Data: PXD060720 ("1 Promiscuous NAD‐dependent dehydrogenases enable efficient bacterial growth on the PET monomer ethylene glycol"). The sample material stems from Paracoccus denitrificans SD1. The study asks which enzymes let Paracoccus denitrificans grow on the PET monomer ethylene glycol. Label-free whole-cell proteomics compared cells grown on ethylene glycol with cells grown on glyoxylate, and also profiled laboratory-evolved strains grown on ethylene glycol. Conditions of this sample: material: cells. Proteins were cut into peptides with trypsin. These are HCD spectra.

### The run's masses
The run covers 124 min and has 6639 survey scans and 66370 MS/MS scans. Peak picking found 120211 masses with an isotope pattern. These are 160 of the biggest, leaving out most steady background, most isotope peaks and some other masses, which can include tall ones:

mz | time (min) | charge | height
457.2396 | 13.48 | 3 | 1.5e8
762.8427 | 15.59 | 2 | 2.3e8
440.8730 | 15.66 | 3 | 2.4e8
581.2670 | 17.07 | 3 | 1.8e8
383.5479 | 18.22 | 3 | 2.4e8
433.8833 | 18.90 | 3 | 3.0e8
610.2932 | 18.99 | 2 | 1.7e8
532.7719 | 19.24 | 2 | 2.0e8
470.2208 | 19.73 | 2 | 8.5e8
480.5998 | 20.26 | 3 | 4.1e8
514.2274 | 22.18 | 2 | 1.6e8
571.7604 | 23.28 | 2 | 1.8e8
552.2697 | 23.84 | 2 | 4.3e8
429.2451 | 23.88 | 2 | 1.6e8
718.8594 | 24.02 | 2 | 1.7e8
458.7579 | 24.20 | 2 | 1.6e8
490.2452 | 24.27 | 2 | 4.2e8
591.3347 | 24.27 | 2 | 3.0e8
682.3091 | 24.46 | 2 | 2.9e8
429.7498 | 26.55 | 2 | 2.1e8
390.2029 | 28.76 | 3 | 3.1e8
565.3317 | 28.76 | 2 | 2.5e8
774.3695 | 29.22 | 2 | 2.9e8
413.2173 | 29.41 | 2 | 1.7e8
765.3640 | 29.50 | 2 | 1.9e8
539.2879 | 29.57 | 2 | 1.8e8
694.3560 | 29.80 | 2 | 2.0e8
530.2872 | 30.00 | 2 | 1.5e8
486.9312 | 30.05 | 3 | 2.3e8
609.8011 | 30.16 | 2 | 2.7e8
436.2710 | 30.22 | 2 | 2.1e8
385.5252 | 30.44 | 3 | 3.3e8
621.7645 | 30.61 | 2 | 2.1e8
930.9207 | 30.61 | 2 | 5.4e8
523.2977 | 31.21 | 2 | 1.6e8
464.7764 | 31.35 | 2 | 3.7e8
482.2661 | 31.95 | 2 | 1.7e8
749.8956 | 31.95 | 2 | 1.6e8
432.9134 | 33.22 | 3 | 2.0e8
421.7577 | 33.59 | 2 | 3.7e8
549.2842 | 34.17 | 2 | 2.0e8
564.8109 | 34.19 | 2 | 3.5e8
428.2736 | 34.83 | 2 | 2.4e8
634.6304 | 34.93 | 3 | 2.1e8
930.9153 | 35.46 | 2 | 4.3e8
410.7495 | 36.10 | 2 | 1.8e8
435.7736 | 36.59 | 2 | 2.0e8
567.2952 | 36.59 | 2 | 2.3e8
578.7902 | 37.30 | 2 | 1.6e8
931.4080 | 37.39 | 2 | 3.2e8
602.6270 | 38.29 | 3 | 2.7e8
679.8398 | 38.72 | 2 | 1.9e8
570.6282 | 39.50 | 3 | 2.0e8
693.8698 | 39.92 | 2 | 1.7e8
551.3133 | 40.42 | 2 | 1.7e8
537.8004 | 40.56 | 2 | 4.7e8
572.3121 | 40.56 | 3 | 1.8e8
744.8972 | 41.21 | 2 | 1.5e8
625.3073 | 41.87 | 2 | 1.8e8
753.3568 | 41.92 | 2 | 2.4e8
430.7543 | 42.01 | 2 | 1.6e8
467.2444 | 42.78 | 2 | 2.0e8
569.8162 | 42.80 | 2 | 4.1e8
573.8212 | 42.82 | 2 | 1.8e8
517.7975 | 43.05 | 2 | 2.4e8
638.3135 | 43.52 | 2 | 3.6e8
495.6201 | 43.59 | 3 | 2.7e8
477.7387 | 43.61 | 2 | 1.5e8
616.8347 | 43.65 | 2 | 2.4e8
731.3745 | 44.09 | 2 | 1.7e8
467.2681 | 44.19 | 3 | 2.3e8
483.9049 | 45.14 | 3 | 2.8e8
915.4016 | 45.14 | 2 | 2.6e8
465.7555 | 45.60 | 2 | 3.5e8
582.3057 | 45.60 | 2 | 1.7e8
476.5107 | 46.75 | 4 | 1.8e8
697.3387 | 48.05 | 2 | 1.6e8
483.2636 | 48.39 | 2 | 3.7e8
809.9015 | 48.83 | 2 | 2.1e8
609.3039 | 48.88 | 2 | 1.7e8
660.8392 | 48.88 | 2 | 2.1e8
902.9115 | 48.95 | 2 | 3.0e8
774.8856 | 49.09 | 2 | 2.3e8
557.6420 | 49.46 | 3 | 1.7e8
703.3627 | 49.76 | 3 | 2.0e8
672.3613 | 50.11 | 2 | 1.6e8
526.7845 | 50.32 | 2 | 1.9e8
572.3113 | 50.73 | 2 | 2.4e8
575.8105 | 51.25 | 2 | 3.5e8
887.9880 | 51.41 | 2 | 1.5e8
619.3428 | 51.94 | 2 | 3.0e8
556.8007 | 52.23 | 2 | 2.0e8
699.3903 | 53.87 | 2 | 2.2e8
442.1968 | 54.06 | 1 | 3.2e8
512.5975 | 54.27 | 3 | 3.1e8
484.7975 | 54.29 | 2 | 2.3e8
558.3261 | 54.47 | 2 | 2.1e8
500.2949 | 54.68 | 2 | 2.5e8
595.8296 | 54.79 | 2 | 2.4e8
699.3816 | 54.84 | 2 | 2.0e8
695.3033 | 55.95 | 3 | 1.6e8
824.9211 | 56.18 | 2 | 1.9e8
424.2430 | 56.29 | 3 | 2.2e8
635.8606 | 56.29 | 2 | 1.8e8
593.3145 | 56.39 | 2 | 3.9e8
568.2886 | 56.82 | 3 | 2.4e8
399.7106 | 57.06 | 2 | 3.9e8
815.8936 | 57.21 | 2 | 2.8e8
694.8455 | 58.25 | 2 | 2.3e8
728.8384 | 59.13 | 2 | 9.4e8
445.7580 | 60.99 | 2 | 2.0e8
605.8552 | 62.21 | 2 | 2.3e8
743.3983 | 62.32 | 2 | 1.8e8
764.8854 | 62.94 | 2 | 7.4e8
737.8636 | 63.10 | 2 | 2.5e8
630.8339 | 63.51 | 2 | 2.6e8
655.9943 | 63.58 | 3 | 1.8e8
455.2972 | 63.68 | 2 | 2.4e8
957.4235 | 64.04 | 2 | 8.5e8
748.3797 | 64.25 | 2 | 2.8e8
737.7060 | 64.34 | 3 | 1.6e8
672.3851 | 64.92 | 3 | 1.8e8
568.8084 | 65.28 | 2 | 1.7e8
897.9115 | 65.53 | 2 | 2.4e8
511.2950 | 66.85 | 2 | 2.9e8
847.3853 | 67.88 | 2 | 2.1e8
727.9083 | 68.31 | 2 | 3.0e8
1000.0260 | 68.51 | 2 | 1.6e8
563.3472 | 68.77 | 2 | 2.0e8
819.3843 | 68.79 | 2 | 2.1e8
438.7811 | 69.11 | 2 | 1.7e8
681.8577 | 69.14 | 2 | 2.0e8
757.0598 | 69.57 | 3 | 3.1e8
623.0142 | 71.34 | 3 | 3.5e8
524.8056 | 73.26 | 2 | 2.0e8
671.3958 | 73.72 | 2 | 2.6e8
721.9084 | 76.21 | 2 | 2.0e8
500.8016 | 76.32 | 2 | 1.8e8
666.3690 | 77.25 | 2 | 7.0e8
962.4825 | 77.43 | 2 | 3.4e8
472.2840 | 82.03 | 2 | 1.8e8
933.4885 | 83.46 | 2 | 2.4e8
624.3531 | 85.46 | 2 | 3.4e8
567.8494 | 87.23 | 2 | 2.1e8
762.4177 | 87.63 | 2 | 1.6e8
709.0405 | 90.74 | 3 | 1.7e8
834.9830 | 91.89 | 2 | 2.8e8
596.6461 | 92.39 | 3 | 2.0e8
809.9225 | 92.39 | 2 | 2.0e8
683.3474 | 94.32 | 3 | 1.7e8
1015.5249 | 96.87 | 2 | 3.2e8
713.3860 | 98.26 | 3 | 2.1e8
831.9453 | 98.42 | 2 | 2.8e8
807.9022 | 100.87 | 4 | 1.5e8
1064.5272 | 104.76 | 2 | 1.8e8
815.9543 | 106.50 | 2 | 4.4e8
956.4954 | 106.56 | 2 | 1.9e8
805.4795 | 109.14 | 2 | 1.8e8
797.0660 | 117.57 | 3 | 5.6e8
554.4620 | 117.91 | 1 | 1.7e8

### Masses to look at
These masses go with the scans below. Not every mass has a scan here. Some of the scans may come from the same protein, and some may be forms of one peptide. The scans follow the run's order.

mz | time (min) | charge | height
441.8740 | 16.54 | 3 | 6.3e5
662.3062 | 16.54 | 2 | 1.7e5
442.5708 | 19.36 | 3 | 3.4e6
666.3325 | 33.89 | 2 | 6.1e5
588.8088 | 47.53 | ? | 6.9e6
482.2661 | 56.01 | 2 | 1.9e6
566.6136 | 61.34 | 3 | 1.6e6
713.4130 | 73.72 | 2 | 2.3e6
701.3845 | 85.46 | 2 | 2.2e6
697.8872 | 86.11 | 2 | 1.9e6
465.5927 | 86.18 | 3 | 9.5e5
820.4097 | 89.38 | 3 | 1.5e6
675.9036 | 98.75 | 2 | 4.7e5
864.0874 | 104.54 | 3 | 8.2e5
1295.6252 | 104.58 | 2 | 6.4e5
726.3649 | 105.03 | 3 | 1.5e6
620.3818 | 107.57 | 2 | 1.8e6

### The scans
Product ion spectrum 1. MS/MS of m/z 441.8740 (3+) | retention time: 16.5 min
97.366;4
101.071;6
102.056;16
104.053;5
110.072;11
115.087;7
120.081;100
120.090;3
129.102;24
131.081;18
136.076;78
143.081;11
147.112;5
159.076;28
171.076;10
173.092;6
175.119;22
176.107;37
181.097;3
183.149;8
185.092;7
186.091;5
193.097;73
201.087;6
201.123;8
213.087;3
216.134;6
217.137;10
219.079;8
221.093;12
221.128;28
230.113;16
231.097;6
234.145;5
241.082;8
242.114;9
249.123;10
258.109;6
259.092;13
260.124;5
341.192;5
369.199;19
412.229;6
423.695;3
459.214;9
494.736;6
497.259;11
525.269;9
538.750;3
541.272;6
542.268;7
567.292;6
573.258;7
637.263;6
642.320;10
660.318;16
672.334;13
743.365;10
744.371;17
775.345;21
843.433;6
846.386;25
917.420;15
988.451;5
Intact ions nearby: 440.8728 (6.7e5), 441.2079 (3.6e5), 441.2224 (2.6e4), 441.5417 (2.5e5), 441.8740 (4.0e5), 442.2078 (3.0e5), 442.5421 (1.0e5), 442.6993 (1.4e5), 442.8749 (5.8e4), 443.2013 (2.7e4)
Plausible peptides: {"FTSAAADYQGHR": "99%"}
Protein: TonB-dependent siderophore receptor (Pden_3007, A1B6E6)
Ions assigned: 120.081 immonium F, 136.076 immonium Y, 159.076 SA internal, 221.128 a2+, 846.386 y7+, 175.119 y1+, 775.345 y6+, 369.199 y3+, 131.081 SA-CO internal, 230.113 SAA internal, 660.318 y5+, 917.420 y8+, 497.259 y4+, 110.072 immonium H, 143.081 AA internal, 249.123 b2+, 242.114 TSA-H2O internal, 459.214 y8++, 115.087 AA-CO internal, 258.109 AAD internal, 101.071 immonium Q, 494.736 y9++, 988.451 y9+, 260.124 TSA internal, 423.695 y7++
Probable co-eluting peptide: GYEEVTTEAGHK [z=3] - 147.112 y1+, 221.093 b2+, 341.192 y3+, 412.229 y4+, 541.272 y5+, 642.320 y6+, 743.365 y7+

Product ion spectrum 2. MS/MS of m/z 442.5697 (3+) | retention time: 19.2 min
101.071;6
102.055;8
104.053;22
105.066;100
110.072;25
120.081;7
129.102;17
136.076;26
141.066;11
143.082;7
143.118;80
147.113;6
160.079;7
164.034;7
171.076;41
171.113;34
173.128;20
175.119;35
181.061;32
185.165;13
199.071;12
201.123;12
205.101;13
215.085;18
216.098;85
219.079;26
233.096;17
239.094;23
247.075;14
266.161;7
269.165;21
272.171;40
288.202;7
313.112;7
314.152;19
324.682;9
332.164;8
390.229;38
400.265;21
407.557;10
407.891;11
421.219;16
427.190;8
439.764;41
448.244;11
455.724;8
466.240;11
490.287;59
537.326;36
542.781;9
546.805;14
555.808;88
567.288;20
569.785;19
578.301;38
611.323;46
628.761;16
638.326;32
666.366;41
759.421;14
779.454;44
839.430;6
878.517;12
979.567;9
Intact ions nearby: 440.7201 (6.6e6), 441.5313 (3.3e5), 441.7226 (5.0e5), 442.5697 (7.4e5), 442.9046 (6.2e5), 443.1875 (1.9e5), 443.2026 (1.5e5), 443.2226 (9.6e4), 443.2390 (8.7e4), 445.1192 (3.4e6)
Plausible peptides: {"SQMTVLEHKPR": "99%"}
Protein: Reverse transcriptase domain-containing protein (Pden_0447, A1AZ67)
Ions assigned: 555.808 y9++, 216.098 b2+, 490.287 y8++, 611.323 y10-NH3++, 779.454 y6+, 439.764 y7++, 666.366 y5+, 272.171 y2+, 390.229 y6++, 537.326 y4+, 175.119 y1+, 110.072 immonium H, 104.053 immonium M, 269.165 y4++, 400.265 y3+, 173.128 TV-CO internal, 567.288 b10-H2O++, 314.152 MTV-H2O internal, 215.085 MT-H2O internal, 233.096 MT internal, 546.805 y9-H2O++, 205.101 MT-CO internal, 199.071 b2-NH3+, 201.123 TV internal, 878.517 y7+, 324.682 y5-H2O++, 979.567 y8+, 332.164 MTV internal, 102.055 immonium E, 266.161 HK internal, 101.071 immonium Q

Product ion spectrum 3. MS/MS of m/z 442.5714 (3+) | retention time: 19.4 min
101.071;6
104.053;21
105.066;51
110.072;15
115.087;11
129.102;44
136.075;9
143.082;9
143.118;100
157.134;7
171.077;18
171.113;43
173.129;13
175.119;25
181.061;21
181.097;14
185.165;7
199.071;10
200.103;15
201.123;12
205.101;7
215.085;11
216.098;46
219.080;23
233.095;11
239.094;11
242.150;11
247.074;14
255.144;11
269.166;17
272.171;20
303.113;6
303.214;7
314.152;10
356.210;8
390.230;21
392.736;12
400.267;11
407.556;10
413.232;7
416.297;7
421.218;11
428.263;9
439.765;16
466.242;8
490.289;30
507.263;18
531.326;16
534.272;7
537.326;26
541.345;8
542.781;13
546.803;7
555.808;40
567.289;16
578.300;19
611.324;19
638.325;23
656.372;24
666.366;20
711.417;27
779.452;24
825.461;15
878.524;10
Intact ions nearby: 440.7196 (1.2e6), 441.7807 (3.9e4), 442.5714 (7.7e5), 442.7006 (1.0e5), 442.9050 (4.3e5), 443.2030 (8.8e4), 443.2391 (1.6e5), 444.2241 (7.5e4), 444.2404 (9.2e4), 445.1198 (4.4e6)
Same precursor as scan 2 and at about the same time. Shared peaks include scan 2's y4++, y5+, y6+, y6++, y7+, y7++, y8++ and y9++.
Plausible peptides: {"SQMTVLEHKPR": "99%"}
Protein: Reverse transcriptase domain-containing protein (Pden_0447, A1AZ67)
Ions assigned: 216.098 b2+, 555.808 y9++, 490.289 y8++, 537.326 y4+, 175.119 y1+, 779.452 y6+, 390.230 y6++, 104.053 immonium M, 666.366 y5+, 272.171 y2+, 611.324 y10-NH3++, 269.166 y4++, 439.765 y7++, 567.289 b10-H2O++, 110.072 immonium H, 400.267 y3+, 255.144 y2-NH3+, 878.524 y7+, 199.071 b2-NH3+, 546.803 y9-H2O++, 101.071 immonium Q

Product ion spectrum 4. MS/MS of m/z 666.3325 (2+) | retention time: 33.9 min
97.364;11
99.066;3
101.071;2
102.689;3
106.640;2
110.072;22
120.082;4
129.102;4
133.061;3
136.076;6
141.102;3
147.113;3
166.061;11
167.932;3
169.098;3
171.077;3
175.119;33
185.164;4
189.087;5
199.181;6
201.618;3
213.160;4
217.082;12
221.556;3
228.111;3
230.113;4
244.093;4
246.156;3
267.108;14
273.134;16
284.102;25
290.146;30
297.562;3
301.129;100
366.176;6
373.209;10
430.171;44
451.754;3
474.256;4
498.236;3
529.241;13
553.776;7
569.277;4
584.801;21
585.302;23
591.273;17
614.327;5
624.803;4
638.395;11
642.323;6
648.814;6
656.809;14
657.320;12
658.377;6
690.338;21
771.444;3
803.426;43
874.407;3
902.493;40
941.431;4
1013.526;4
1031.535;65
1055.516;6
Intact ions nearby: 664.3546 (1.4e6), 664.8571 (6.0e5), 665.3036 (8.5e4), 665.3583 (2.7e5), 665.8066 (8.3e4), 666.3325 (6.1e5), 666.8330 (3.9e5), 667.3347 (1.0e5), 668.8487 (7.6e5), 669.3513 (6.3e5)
Plausible peptides: {"YHEVLVSVDDR": "99%"}
Protein: Reverse transcriptase domain-containing protein (Pden_0447, A1AZ67)
Ions assigned: 301.129 b2+, 1031.535 y9+, 430.171 b3+, 803.426 y7+, 902.493 y8+, 175.119 y1+, 290.146 y2+, 585.302 y10++ M+1, 110.072 immonium H, 584.801 y10++, 690.338 y6+, 591.273 y5+, 273.134 a2+, 267.108 HE internal, 529.241 b4+, 136.076 immonium Y, 642.323 b5+, 366.176 HEV internal, 614.327 a5+, 213.160 VL internal, 1013.526 y9-H2O+, 185.164 VL-CO internal, 451.754 y8++

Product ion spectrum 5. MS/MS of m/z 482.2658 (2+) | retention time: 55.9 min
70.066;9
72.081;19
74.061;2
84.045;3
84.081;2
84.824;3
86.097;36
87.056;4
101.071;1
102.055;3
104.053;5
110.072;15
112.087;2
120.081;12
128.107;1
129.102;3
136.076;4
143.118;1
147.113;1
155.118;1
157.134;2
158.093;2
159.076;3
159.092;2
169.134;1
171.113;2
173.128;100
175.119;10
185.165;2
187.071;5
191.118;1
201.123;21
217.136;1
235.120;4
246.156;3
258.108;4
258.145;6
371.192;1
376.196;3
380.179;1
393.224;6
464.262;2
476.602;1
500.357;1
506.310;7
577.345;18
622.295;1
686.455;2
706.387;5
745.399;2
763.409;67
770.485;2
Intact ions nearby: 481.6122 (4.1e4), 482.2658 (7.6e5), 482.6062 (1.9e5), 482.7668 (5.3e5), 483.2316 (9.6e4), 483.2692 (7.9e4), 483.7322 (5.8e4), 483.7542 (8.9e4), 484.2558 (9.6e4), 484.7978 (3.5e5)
Plausible peptides: {"SLGEALFAR": "99%"}
Protein: Transcriptional regulator, MarR family (Pden_1068, A1B0Y3)
Ions assigned: 173.128 a2+, 763.409 y7+, 86.097 immonium L/I, 201.123 b2+, 577.345 y5+, 120.081 immonium F, 175.119 y1+, 506.310 y4+, 393.224 y3+, 258.145 b3+, 187.071 GE internal, 706.387 y6+, 258.108 GEA internal, 84.045 immonium E-H2O, 376.196 y3-NH3+, 102.055 immonium E, 246.156 y2+, 159.076 GE-CO internal, 171.113 LG internal, 158.093 y1-NH3+, 112.087 immonium R-NH3, 745.399 y7-H2O+, 143.118 LG-CO internal, 371.192 LGEA internal

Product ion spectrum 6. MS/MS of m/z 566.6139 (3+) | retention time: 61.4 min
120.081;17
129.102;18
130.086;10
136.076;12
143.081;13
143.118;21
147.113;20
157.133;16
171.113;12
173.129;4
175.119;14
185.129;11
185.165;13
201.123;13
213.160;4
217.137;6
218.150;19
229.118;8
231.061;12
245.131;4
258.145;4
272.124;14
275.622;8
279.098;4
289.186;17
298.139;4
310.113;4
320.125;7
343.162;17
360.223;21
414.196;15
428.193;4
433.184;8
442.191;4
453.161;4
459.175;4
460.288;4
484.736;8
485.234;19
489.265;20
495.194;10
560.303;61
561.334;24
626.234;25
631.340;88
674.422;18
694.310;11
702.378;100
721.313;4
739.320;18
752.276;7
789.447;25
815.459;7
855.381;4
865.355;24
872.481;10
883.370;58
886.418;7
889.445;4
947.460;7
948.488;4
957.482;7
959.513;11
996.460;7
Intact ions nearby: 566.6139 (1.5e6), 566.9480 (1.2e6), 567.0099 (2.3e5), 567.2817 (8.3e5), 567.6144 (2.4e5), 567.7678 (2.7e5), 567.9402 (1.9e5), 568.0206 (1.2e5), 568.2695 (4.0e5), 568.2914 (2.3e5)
Plausible peptides: no reliable match

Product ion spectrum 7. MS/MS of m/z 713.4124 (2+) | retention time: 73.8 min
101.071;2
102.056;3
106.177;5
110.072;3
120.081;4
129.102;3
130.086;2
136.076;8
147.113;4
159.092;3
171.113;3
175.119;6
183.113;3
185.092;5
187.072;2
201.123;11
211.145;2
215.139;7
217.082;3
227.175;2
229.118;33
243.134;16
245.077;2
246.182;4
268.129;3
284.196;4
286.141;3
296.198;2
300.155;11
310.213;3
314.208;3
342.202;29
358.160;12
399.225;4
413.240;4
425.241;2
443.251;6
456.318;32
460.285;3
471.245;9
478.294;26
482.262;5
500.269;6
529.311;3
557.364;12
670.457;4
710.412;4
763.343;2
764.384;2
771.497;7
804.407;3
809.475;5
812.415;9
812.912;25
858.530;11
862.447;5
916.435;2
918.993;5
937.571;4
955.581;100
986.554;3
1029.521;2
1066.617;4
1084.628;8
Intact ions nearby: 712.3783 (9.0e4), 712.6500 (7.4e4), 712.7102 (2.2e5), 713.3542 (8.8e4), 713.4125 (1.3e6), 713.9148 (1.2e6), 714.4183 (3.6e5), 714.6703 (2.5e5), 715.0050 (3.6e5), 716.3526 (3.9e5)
Plausible peptides: {"LDLEPSTITPLVK": "99%"}
Protein: Transcriptional regulator, MarR family (Pden_1068, A1B0Y3)
Ions assigned: 955.581 y9+, 229.118 b2+, 456.318 y4+, 342.202 b3+, 478.294 y9++, 243.134 LE internal, 557.364 y5+, 358.160 DLE internal, 201.123 a2+, 858.530 y8+, 471.245 b4+, 1084.628 y10+, 215.139 TI internal, 771.497 y7+, 443.251 a4+, 500.269 PSTIT internal, 185.092 PS internal, 399.225 PSTI internal, 413.240 TITP internal, 147.113 y1+, 937.571 y9-H2O+, 1066.617 y10-H2O+, 246.182 y2+, 129.102 y1-H2O+, 314.208 a3+, 310.213 PLV internal, 286.141 PST internal, 102.056 immonium E, 268.129 PST-H2O internal, 211.145 PL internal, 130.086 y1-NH3+

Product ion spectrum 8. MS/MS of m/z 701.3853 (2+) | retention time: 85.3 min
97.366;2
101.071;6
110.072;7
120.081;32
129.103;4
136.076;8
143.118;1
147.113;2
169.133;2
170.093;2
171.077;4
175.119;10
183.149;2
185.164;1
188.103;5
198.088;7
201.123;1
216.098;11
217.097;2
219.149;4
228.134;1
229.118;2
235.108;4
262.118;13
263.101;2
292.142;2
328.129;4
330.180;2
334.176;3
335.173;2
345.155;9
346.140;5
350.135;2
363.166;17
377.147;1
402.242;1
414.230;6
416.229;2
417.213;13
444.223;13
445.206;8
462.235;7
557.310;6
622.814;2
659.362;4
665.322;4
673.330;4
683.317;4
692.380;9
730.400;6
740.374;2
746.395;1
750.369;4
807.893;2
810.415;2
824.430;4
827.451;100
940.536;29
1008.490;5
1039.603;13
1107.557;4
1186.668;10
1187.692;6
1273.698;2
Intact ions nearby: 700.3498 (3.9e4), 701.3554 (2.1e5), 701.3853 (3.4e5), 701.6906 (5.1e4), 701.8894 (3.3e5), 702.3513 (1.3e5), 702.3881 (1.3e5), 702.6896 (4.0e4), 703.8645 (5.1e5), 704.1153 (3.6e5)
Plausible peptides: {"QSFVLPAAWNIR": "99%"}
Protein: Reverse transcriptase domain-containing protein (Pden_0447, A1AZ67)
Ions assigned: 827.451 y7+, 120.081 immonium F, 940.536 y8+, 363.166 b3+, 444.223 b4-H2O+, 1039.603 y9+, 216.098 b2+, 175.119 y1+, 1186.668 y10+, 345.155 b3-H2O+, 692.380 parent-H2O++, 445.206 b4-NH3+, 462.235 b4+, 198.088 b2-H2O+, 557.310 b5-H2O+, 414.230 y7++, 101.071 a1+, 730.400 y6+, 346.140 b3-NH3+, 188.103 a2+, 235.108 SF internal, 659.362 y5+, 334.176 SFV internal, 1273.698 y11+, 335.173 a3+, 217.097 SF-H2O internal, 228.134 NI internal, 402.242 y3+

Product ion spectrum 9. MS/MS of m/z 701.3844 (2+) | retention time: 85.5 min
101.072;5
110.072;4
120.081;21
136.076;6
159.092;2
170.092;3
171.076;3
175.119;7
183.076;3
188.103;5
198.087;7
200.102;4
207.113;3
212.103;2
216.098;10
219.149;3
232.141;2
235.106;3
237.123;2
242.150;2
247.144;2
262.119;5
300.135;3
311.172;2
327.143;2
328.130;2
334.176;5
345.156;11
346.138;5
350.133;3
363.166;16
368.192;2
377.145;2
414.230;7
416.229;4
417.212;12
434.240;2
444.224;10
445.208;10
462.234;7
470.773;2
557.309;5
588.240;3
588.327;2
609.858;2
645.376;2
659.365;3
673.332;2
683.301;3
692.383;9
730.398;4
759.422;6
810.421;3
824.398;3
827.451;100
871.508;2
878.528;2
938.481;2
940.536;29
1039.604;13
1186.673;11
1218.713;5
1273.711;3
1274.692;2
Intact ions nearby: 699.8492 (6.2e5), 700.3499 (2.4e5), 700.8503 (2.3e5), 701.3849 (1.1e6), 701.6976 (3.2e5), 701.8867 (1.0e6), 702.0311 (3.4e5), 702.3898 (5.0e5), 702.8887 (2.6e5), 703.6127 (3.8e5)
The same precursor as scan 8 and at about the same time. Recurring here: scan 8's y5+, y6+, y7+, y7++, y8+, y9+, y10+ and y11+.
Plausible peptides: {"QSFVLPAAWNIR": "99%"}
Protein: Reverse transcriptase domain-containing protein (Pden_0447, A1AZ67)
Ions assigned: 827.451 y7+, 940.536 y8+, 120.081 immonium F, 363.166 b3+, 1039.604 y9+, 1186.673 y10+, 345.156 b3-H2O+, 216.098 b2+, 445.208 b4-NH3+, 444.224 b4-H2O+, 692.383 parent-H2O++, 175.119 y1+, 462.234 b4+, 414.230 y7++, 198.087 b2-H2O+, 346.138 b3-NH3+, 334.176 SFV internal, 101.072 a1+, 557.309 b5-H2O+, 188.103 a2+, 730.398 y6+, 235.106 SF internal, 659.365 y5+, 1273.711 y11+, 219.149 FV-CO internal, 207.113 SF-CO internal, 810.421 y7-NH3+, 247.144 FV internal, 588.327 y4+, 434.240 a4+, 159.092 immonium W, 470.773 y8++

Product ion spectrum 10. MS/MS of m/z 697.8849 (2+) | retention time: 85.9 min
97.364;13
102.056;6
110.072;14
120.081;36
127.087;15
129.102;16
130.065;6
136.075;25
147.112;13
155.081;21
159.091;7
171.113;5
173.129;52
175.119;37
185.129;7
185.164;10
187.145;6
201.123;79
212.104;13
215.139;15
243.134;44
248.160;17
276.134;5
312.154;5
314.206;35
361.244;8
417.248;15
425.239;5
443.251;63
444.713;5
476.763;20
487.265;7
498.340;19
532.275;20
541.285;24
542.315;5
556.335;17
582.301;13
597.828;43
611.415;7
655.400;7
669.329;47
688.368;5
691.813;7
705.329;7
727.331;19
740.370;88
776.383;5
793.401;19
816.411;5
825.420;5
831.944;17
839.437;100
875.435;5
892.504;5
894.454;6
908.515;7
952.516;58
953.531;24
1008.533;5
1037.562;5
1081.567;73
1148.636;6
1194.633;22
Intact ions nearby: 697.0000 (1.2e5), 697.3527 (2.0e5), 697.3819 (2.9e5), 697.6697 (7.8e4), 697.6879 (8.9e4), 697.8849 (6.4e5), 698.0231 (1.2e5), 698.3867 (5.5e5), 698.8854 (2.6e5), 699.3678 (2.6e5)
Plausible peptides: {"SLIEIVAHDIER": "99%"}
Protein: Reverse transcriptase domain-containing protein (Pden_0447, A1AZ67)
Ions assigned: 839.437 y7+, 740.370 y6+, 201.123 b2+, 1081.567 y9+, 443.251 b4+, 952.516 y8+, 173.129 a2+, 669.329 y5+, 243.134 IE internal, 597.828 y10++, 175.119 y1+, 314.206 b3+, 541.285 y9++, 1194.633 y10+, 532.275 y4+, 476.763 y8++, 556.335 b5+, 417.248 y3+, 215.139 IE-CO internal, 110.072 immonium H, 655.400 b6+, 102.056 immonium E, 171.113 VA internal, 425.239 b4-H2O+

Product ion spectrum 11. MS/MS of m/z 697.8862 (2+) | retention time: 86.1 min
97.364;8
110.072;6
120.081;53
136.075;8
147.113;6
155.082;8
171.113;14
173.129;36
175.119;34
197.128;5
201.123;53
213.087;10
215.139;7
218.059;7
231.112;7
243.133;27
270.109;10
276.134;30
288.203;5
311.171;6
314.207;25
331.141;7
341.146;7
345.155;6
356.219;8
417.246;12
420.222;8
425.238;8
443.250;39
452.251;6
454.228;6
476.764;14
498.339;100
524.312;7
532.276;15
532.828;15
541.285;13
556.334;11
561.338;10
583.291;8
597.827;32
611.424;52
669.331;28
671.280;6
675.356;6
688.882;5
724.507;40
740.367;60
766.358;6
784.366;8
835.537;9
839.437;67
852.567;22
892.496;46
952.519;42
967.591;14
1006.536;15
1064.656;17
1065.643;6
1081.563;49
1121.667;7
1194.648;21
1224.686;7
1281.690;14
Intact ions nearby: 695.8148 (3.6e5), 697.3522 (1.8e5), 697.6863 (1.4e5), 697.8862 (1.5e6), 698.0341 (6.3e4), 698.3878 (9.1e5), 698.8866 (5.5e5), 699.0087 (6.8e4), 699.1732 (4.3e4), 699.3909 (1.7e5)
The same precursor as scan 10 and at about the same time. Recurring here: scan 10's y6+, y7+, y8+, y8++, y9+, y9++, y10+ and y10++.
Plausible peptides: {"SLIEIVAHDIER": "99%"}
Protein: Reverse transcriptase domain-containing protein (Pden_0447, A1AZ67)
Ions assigned: 839.437 y7+, 740.367 y6+, 201.123 b2+, 1081.563 y9+, 952.519 y8+, 443.250 b4+, 173.129 a2+, 175.119 y1+, 597.827 y10++, 669.331 y5+, 243.133 IE internal, 314.207 b3+, 1194.648 y10+, 532.276 y4+, 476.764 y8++, 171.113 VA internal, 541.285 y9++, 417.246 y3+, 556.334 b5+, 420.222 y7++, 425.238 b4-H2O+, 356.219 LIE internal, 215.139 IE-CO internal, 110.072 immonium H, 688.882 parent-H2O++

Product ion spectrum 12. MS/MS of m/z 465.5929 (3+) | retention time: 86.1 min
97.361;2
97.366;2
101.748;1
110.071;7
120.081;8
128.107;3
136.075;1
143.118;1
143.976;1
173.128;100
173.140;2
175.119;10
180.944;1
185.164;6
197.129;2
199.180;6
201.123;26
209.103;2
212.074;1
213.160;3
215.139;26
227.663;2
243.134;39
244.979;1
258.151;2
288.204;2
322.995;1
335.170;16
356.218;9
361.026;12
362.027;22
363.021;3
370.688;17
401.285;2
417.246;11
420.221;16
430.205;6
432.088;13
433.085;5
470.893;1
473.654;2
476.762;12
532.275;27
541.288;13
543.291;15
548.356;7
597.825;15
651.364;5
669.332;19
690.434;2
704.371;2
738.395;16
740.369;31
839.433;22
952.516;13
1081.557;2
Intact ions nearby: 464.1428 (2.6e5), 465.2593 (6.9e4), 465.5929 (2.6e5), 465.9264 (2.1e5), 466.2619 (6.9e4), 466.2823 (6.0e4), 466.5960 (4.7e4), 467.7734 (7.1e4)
Same neutral mass as scan 11, in a different charge state and at about the same time. The peaks in common include that scan's y6+, y7+, y7++, y8+, y8++, y9+, y9++ and y10++.
Plausible peptides: {"SLIEIVAHDIER": "99%"}
Protein: Reverse transcriptase domain-containing protein (Pden_0447, A1AZ67)
Ions assigned: 173.128 a2+, 243.134 IE internal, 740.369 y6+, 532.275 y4+, 201.123 b2+, 215.139 IE-CO internal, 839.433 y7+, 669.332 y5+, 370.688 y6++, 420.221 y7++, 335.170 y5++, 597.825 y10++, 541.288 y9++, 952.516 y8+, 476.762 y8++, 417.246 y3+, 175.119 y1+, 356.218 LIE internal, 110.071 immonium H, 185.164 IV-CO internal, 213.160 IV internal, 1081.557 y9+, 209.103 AH internal

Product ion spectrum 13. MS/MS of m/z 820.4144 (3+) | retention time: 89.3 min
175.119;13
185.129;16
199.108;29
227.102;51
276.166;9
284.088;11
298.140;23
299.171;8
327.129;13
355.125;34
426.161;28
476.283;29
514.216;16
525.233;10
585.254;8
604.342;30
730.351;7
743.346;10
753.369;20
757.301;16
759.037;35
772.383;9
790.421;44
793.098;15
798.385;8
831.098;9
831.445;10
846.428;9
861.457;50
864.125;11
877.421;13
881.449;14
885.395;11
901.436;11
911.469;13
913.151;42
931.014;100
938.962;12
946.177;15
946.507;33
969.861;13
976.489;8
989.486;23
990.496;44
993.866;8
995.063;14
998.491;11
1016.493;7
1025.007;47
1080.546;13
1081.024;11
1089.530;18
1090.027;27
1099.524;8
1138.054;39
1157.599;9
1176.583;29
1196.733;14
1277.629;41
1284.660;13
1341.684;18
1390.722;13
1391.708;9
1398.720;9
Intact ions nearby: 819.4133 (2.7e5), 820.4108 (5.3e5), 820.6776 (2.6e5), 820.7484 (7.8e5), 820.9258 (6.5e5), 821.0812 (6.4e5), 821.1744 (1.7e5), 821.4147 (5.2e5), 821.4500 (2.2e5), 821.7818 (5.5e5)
Plausible peptides: {"ALPEATDAGDKITWEAWQSLTR": "99%"}
Protein: Reverse transcriptase domain-containing protein (Pden_0447, A1AZ67)
Ions assigned: 861.457 y7+, 1025.007 y18++, 790.421 y6+, 990.496 y8+, 1277.629 y10+, 1138.054 y20++, 759.037 y20+++, 604.342 y5+, 476.283 y4+, 1176.583 y9+, 1090.027 y19++ M+1, 989.486 y17++, 298.140 PEA internal, 1089.530 y19++, 185.129 b2+, 514.216 PEATD internal, 881.449 y15++, 175.119 y1+, 1390.722 y11+, 938.962 y16++, 276.166 y2+, 585.254 PEATDA internal, 1016.493 y18-NH3++

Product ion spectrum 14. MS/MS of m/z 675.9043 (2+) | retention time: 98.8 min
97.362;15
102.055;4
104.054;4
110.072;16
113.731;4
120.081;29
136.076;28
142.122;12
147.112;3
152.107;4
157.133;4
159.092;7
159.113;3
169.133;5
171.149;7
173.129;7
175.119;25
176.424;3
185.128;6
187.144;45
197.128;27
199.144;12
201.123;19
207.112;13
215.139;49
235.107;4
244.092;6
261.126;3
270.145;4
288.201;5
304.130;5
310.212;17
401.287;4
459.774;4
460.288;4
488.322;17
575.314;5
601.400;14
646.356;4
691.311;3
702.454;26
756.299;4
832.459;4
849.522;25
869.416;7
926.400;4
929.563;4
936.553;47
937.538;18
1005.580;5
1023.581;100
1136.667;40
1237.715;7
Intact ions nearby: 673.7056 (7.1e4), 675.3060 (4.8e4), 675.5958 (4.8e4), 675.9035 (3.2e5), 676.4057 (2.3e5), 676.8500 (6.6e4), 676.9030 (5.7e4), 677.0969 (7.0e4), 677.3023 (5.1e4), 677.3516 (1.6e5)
Plausible peptides: {"LTISSFTISILR": "99%"}
Protein: Reverse transcriptase domain-containing protein (Pden_0447, A1AZ67)
Ions assigned: 1023.581 y9+, 215.139 b2+, 936.553 y8+, 187.144 a2+, 1136.667 y10+, 120.081 immonium F, 197.128 b2-H2O+, 702.454 y6+, 849.522 y7+, 175.119 y1+, 201.123 IS internal, 310.212 b3-H2O+, 488.322 y4+, 601.400 y5+, 207.112 SF-CO internal, 1237.715 y11+, 173.129 IS-CO internal, 1005.580 y9-H2O+, 288.201 y2+, 235.107 SF internal, 459.774 y8-H2O++, 401.287 y3+

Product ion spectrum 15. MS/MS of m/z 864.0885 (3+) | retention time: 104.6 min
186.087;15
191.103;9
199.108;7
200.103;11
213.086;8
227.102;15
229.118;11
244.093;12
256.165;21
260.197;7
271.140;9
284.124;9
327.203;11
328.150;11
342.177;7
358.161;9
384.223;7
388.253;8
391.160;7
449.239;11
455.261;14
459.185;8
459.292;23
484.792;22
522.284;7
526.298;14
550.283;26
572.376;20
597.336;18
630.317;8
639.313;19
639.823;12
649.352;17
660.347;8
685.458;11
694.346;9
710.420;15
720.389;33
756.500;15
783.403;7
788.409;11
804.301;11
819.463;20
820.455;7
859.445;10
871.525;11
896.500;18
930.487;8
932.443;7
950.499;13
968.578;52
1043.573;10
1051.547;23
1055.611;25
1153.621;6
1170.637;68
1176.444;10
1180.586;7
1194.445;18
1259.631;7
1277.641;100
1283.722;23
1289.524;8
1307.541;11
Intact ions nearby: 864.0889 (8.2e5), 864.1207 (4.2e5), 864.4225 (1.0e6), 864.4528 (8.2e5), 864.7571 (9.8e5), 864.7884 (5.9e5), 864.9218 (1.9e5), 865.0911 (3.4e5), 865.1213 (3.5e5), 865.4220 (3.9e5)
Plausible peptides: {"GQSADDTEFDQLIDSPDALLAQIK": "99%"}
Protein: Reverse transcriptase domain-containing protein (Pden_0447, A1AZ67)
Ions assigned: 1170.637 y11+, 968.578 y9+, 1055.611 y10+, 1283.722 y12+, 459.292 y4+, 484.792 y9++, 572.376 y5+, 1194.445 b11+, 186.087 b2+, 756.500 y7+, 685.458 y6+, 804.301 b8+, 1307.541 b12+, 871.525 y8+, 1176.444 b11-H2O+, 284.124 PDA internal, 388.253 y3+, 459.185 b5+, 1289.524 b12-H2O+, 391.160 FDQ internal, 260.197 y2+, 820.455 y15++
Probable co-eluting peptide: AALAGAAALWFAAQPETMVAVTGTSGK [z=3] - 256.165 b3+, 327.203 b4+, 384.223 b5+, 449.239 y5+, 455.261 b6+, 526.298 b7+, 550.283 y6+, 597.336 b8+, 649.352 y7+, 710.420 b9+, 720.389 y8+, 819.463 y9+, 896.500 b10+, 950.499 y10+, 1043.573 b11+, 1051.547 y11+, 1180.586 y12+, 1277.641 y13+

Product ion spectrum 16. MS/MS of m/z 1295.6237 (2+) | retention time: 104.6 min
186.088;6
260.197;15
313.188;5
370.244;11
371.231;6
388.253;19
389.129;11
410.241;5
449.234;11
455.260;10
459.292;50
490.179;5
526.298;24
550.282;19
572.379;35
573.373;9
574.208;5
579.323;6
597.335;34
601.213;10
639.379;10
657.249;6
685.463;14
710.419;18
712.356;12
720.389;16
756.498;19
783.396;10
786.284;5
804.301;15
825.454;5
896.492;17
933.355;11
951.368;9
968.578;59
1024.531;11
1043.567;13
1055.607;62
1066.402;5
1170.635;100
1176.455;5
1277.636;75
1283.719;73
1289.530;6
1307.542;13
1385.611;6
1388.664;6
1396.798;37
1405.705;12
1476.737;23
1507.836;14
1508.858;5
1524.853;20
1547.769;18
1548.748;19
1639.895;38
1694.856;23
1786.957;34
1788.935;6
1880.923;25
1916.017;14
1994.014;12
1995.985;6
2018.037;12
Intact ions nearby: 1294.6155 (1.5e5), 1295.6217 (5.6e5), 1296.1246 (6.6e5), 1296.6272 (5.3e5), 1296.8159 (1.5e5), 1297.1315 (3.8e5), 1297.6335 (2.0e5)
The same neutral mass as scan 15, at another charge and at about the same time. The peaks in common include that scan's y4+, y5+, y6+, y7+, y9+, y10+, y11+ and y12+.
Plausible peptides: {"GQSADDTEFDQLIDSPDALLAQIK": "99%"}
Protein: Reverse transcriptase domain-containing protein (Pden_0447, A1AZ67)
Ions assigned: 1170.635 y11+, 1283.719 y12+, 1055.607 y10+, 968.578 y9+, 459.292 y4+, 1639.895 y15+, 1396.798 y13+, 572.379 y5+, 1786.957 y16+, 1524.853 y14+, 756.498 y7+, 388.253 y3+, 804.301 b8+, 260.197 y2+, 1916.017 y17+, 1507.836 y14-NH3+, 685.463 y6+, 1307.542 b12+, 370.244 y3-H2O+, 933.355 b9-H2O+, 389.129 SADD internal, 951.368 b9+, 1289.530 b12-H2O+, 371.231 y3-NH3+, 186.088 b2+, 657.249 b7-H2O+, 1066.402 b10+, 574.208 b6+, 1176.455 b11-H2O+, 786.284 b8-H2O+, 313.188 LAQ internal
Probable co-eluting peptide: AALAGAAALWFAAQPETMVAVTGTSGK [z=2] - 449.234 y5+, 455.260 b6+, 526.298 b7+, 550.282 y6+, 597.335 b8+, 710.419 b9+, 720.389 y8+, 1043.567 b11+, 1277.636 y13+, 1405.705 y14+, 1476.737 y15+, 1547.769 y16+, 1880.923 y18+, 1994.014 y19+

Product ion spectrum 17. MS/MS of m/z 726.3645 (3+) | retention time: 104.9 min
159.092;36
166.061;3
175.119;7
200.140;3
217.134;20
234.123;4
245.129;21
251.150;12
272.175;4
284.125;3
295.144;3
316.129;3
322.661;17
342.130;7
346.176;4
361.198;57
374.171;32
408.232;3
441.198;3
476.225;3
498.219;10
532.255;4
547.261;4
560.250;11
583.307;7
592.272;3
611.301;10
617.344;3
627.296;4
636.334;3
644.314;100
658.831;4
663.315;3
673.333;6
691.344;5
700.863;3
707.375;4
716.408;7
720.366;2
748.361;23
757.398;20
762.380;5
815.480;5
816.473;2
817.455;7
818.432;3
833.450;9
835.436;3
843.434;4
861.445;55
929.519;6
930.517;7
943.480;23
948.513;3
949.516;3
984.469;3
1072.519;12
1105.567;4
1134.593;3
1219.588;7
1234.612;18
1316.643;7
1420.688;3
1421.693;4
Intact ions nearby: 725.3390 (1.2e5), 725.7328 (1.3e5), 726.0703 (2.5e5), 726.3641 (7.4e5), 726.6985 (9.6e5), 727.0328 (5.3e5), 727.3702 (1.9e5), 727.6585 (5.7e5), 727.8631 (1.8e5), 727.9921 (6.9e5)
Plausible peptides: {"LHPEDVGIPFEWLPADWR": "99%"}
Protein: Reverse transcriptase domain-containing protein (Pden_0447, A1AZ67)
Ions assigned: 644.314 y5+, 361.198 y2+, 861.445 b8+, 159.092 immonium W, 374.171 PFE internal, 943.480 y7+, 748.361 b7+, 245.129 PF internal, 757.398 y6+, 217.134 PF-CO internal, 1234.612 b11+, 322.661 y5++, 251.150 b2+, 1072.519 y8+, 560.250 PFEW internal, 498.219 PEDVG internal, 611.301 PEDVGI internal, 833.450 a8+, 1316.643 y10+, 175.119 y1+, 342.130 PED internal, 1219.588 y9+, 673.333 b6-H2O+, 691.344 b6+, 346.176 b6++, 547.261 y4+, 658.831 y10++, 1105.567 b10+, 1421.693 b12+ M+1, 843.434 b8-H2O+, 441.198 PEDV internal, 1420.688 b12+, 284.125 PAD internal, 476.225 y3+, 592.272 b5+, 316.129 EW internal, 720.366 parent-H2O+++

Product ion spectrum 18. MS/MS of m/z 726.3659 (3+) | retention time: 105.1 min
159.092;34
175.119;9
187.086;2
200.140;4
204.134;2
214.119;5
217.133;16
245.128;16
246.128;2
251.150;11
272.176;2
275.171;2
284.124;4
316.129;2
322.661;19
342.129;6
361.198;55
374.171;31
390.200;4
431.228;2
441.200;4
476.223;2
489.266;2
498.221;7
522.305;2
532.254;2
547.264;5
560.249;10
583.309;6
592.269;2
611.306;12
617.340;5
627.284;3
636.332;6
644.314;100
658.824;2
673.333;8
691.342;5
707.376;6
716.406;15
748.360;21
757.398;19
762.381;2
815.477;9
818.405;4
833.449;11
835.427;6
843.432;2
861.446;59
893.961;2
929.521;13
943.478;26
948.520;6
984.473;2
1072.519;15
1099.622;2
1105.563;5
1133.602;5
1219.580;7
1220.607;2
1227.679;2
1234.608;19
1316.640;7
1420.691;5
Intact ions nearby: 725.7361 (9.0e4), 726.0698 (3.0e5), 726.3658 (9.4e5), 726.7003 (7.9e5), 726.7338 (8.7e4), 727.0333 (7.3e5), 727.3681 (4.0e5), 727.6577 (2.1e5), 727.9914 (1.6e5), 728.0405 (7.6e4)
Same precursor as scan 17 and at about the same time. The peaks in common include that scan's y5+, y5++, y6+, y7+, y8+, y9+, y10+ and y10++.
Plausible peptides: {"LHPEDVGIPFEWLPADWR": "99%"}
Protein: Reverse transcriptase domain-containing protein (Pden_0447, A1AZ67)
Ions assigned: 644.314 y5+, 861.446 b8+, 361.198 y2+, 159.092 immonium W, 374.171 PFE internal, 943.478 y7+, 748.360 b7+, 1234.608 b11+, 322.661 y5++, 757.398 y6+, 217.133 PF-CO internal, 245.128 PF internal, 1072.519 y8+, 611.306 PEDVGI internal, 251.150 b2+, 833.449 a8+, 560.249 PFEW internal, 175.119 y1+, 673.333 b6-H2O+, 498.221 PEDVG internal, 1316.640 y10+, 1219.580 y9+, 342.129 PED internal, 1420.691 b12+, 691.342 b6+, 1105.563 b10+, 547.264 y4+, 441.200 PEDV internal, 284.124 PAD internal, 627.284 y5-NH3+, 431.228 b8++, 316.129 EW internal, 476.223 y3+, 843.432 b8-H2O+, 658.824 y10++, 592.269 b5+

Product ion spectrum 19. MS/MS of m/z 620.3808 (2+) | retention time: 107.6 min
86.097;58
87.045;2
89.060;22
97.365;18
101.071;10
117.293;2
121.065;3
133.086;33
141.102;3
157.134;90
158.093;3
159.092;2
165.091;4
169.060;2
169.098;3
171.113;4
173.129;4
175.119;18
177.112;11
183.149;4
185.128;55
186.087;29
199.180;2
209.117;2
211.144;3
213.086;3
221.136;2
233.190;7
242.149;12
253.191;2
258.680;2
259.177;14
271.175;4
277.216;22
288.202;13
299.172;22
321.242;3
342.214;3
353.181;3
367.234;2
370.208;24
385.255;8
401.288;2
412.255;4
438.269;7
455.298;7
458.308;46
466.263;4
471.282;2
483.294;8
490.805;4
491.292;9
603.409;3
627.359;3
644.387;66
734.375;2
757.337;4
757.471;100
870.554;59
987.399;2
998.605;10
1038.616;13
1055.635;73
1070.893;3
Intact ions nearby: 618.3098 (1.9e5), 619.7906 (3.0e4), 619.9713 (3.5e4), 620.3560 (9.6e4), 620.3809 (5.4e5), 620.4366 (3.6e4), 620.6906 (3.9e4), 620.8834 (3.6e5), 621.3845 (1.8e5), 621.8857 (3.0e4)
Plausible peptides: {"ALGQILWGILR": "99%"}
Protein: Reverse transcriptase domain-containing protein (Pden_0447, A1AZ67)
Ions assigned: 757.471 y6+, 157.134 a2+, 1055.635 y9+, 644.387 y5+, 870.554 y7+, 86.097 immonium L/I, 185.128 b2+, 458.308 y4+, 186.087 GQ internal, 370.208 b4+, 299.172 LGQ internal, 175.119 y1+, 1038.616 y9-NH3+, 288.202 y2+, 242.149 b3+, 998.605 y8+, 101.071 immonium Q, 483.294 b5+, 455.298 a5+, 271.175 y2-NH3+, 466.263 b5-NH3+, 171.113 LG internal, 412.255 LGQI internal, 342.214 a4+, 353.181 b4-NH3+, 158.093 y1-NH3+, 627.359 y5-NH3+, 401.288 y3+, 159.092 immonium W

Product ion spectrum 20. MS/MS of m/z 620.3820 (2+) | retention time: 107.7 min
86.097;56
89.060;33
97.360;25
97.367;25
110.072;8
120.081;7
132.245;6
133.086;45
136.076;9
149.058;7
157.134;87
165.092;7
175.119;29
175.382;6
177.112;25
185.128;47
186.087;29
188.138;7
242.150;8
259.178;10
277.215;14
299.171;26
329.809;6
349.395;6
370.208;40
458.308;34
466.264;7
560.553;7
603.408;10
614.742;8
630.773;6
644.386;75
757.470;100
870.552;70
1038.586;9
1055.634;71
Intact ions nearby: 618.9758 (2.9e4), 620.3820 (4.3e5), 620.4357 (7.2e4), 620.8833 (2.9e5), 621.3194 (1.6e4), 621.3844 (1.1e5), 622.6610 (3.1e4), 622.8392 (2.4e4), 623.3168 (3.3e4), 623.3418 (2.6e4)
Same precursor as scan 19 and at about the same time. The peaks in common include that scan's b3+, b4+, y1+, y4+, y5+, y6+, y7+ and y9+.
Plausible peptides: {"ALGQILWGILR": "99%"}
Protein: Reverse transcriptase domain-containing protein (Pden_0447, A1AZ67)
Ions assigned: 757.470 y6+, 157.134 a2+, 644.386 y5+, 1055.634 y9+, 870.552 y7+, 86.097 immonium L/I, 185.128 b2+, 370.208 b4+, 458.308 y4+, 186.087 GQ internal, 175.119 y1+, 299.171 LGQ internal, 242.150 b3+, 466.264 b5-NH3+

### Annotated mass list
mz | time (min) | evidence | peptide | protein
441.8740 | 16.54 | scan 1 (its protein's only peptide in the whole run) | FTSAAADYQGHR | TonB-dependent siderophore receptor (A1B6E6) (rests on one peptide)
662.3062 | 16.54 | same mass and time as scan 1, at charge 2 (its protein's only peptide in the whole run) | FTSAAADYQGHR | TonB-dependent siderophore receptor (A1B6E6) (rests on one peptide)
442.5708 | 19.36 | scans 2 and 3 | SQMTVLEHKPR | Reverse transcriptase domain-containing protein (A1AZ67)
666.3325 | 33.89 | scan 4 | YHEVLVSVDDR | Reverse transcriptase domain-containing protein (A1AZ67)
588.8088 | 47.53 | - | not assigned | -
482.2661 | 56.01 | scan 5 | SLGEALFAR | Transcriptional regulator, MarR family (A1B0Y3)
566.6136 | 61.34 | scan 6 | not assigned | -
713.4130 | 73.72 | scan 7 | LDLEPSTITPLVK | Transcriptional regulator, MarR family (A1B0Y3)
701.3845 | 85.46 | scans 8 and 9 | QSFVLPAAWNIR | Reverse transcriptase domain-containing protein (A1AZ67)
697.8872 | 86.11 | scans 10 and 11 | SLIEIVAHDIER | Reverse transcriptase domain-containing protein (A1AZ67)
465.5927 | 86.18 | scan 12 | SLIEIVAHDIER | Reverse transcriptase domain-containing protein (A1AZ67)
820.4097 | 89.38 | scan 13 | ALPEATDAGDKITWEAWQSLTR | Reverse transcriptase domain-containing protein (A1AZ67)
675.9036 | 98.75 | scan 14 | LTISSFTISILR | Reverse transcriptase domain-containing protein (A1AZ67)
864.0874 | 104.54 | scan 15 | GQSADDTEFDQLIDSPDALLAQIK | Reverse transcriptase domain-containing protein (A1AZ67)
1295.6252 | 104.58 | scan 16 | GQSADDTEFDQLIDSPDALLAQIK | Reverse transcriptase domain-containing protein (A1AZ67)
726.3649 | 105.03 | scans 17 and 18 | LHPEDVGIPFEWLPADWR | Reverse transcriptase domain-containing protein (A1AZ67)
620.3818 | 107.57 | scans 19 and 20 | ALGQILWGILR | Reverse transcriptase domain-containing protein (A1AZ67)

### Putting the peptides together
- Scans 2, 3, 4, 8, 9, 10, 11, 12, 13, 14, 15, 16, 17, 18, 19 and 20: 9 peptides of Reverse transcriptase domain-containing protein (Pden_0447, A1AZ67). These scans cover residues 848-887, 902-912, 920-942, 947-970, 995-1018 and 1027-1037 of its 1062 residues.
- Scans 5 and 7: 2 peptides of Transcriptional regulator, MarR family (Pden_1068, A1B0Y3). These scans cover residues 61-73 and 110-118 of its 147 residues.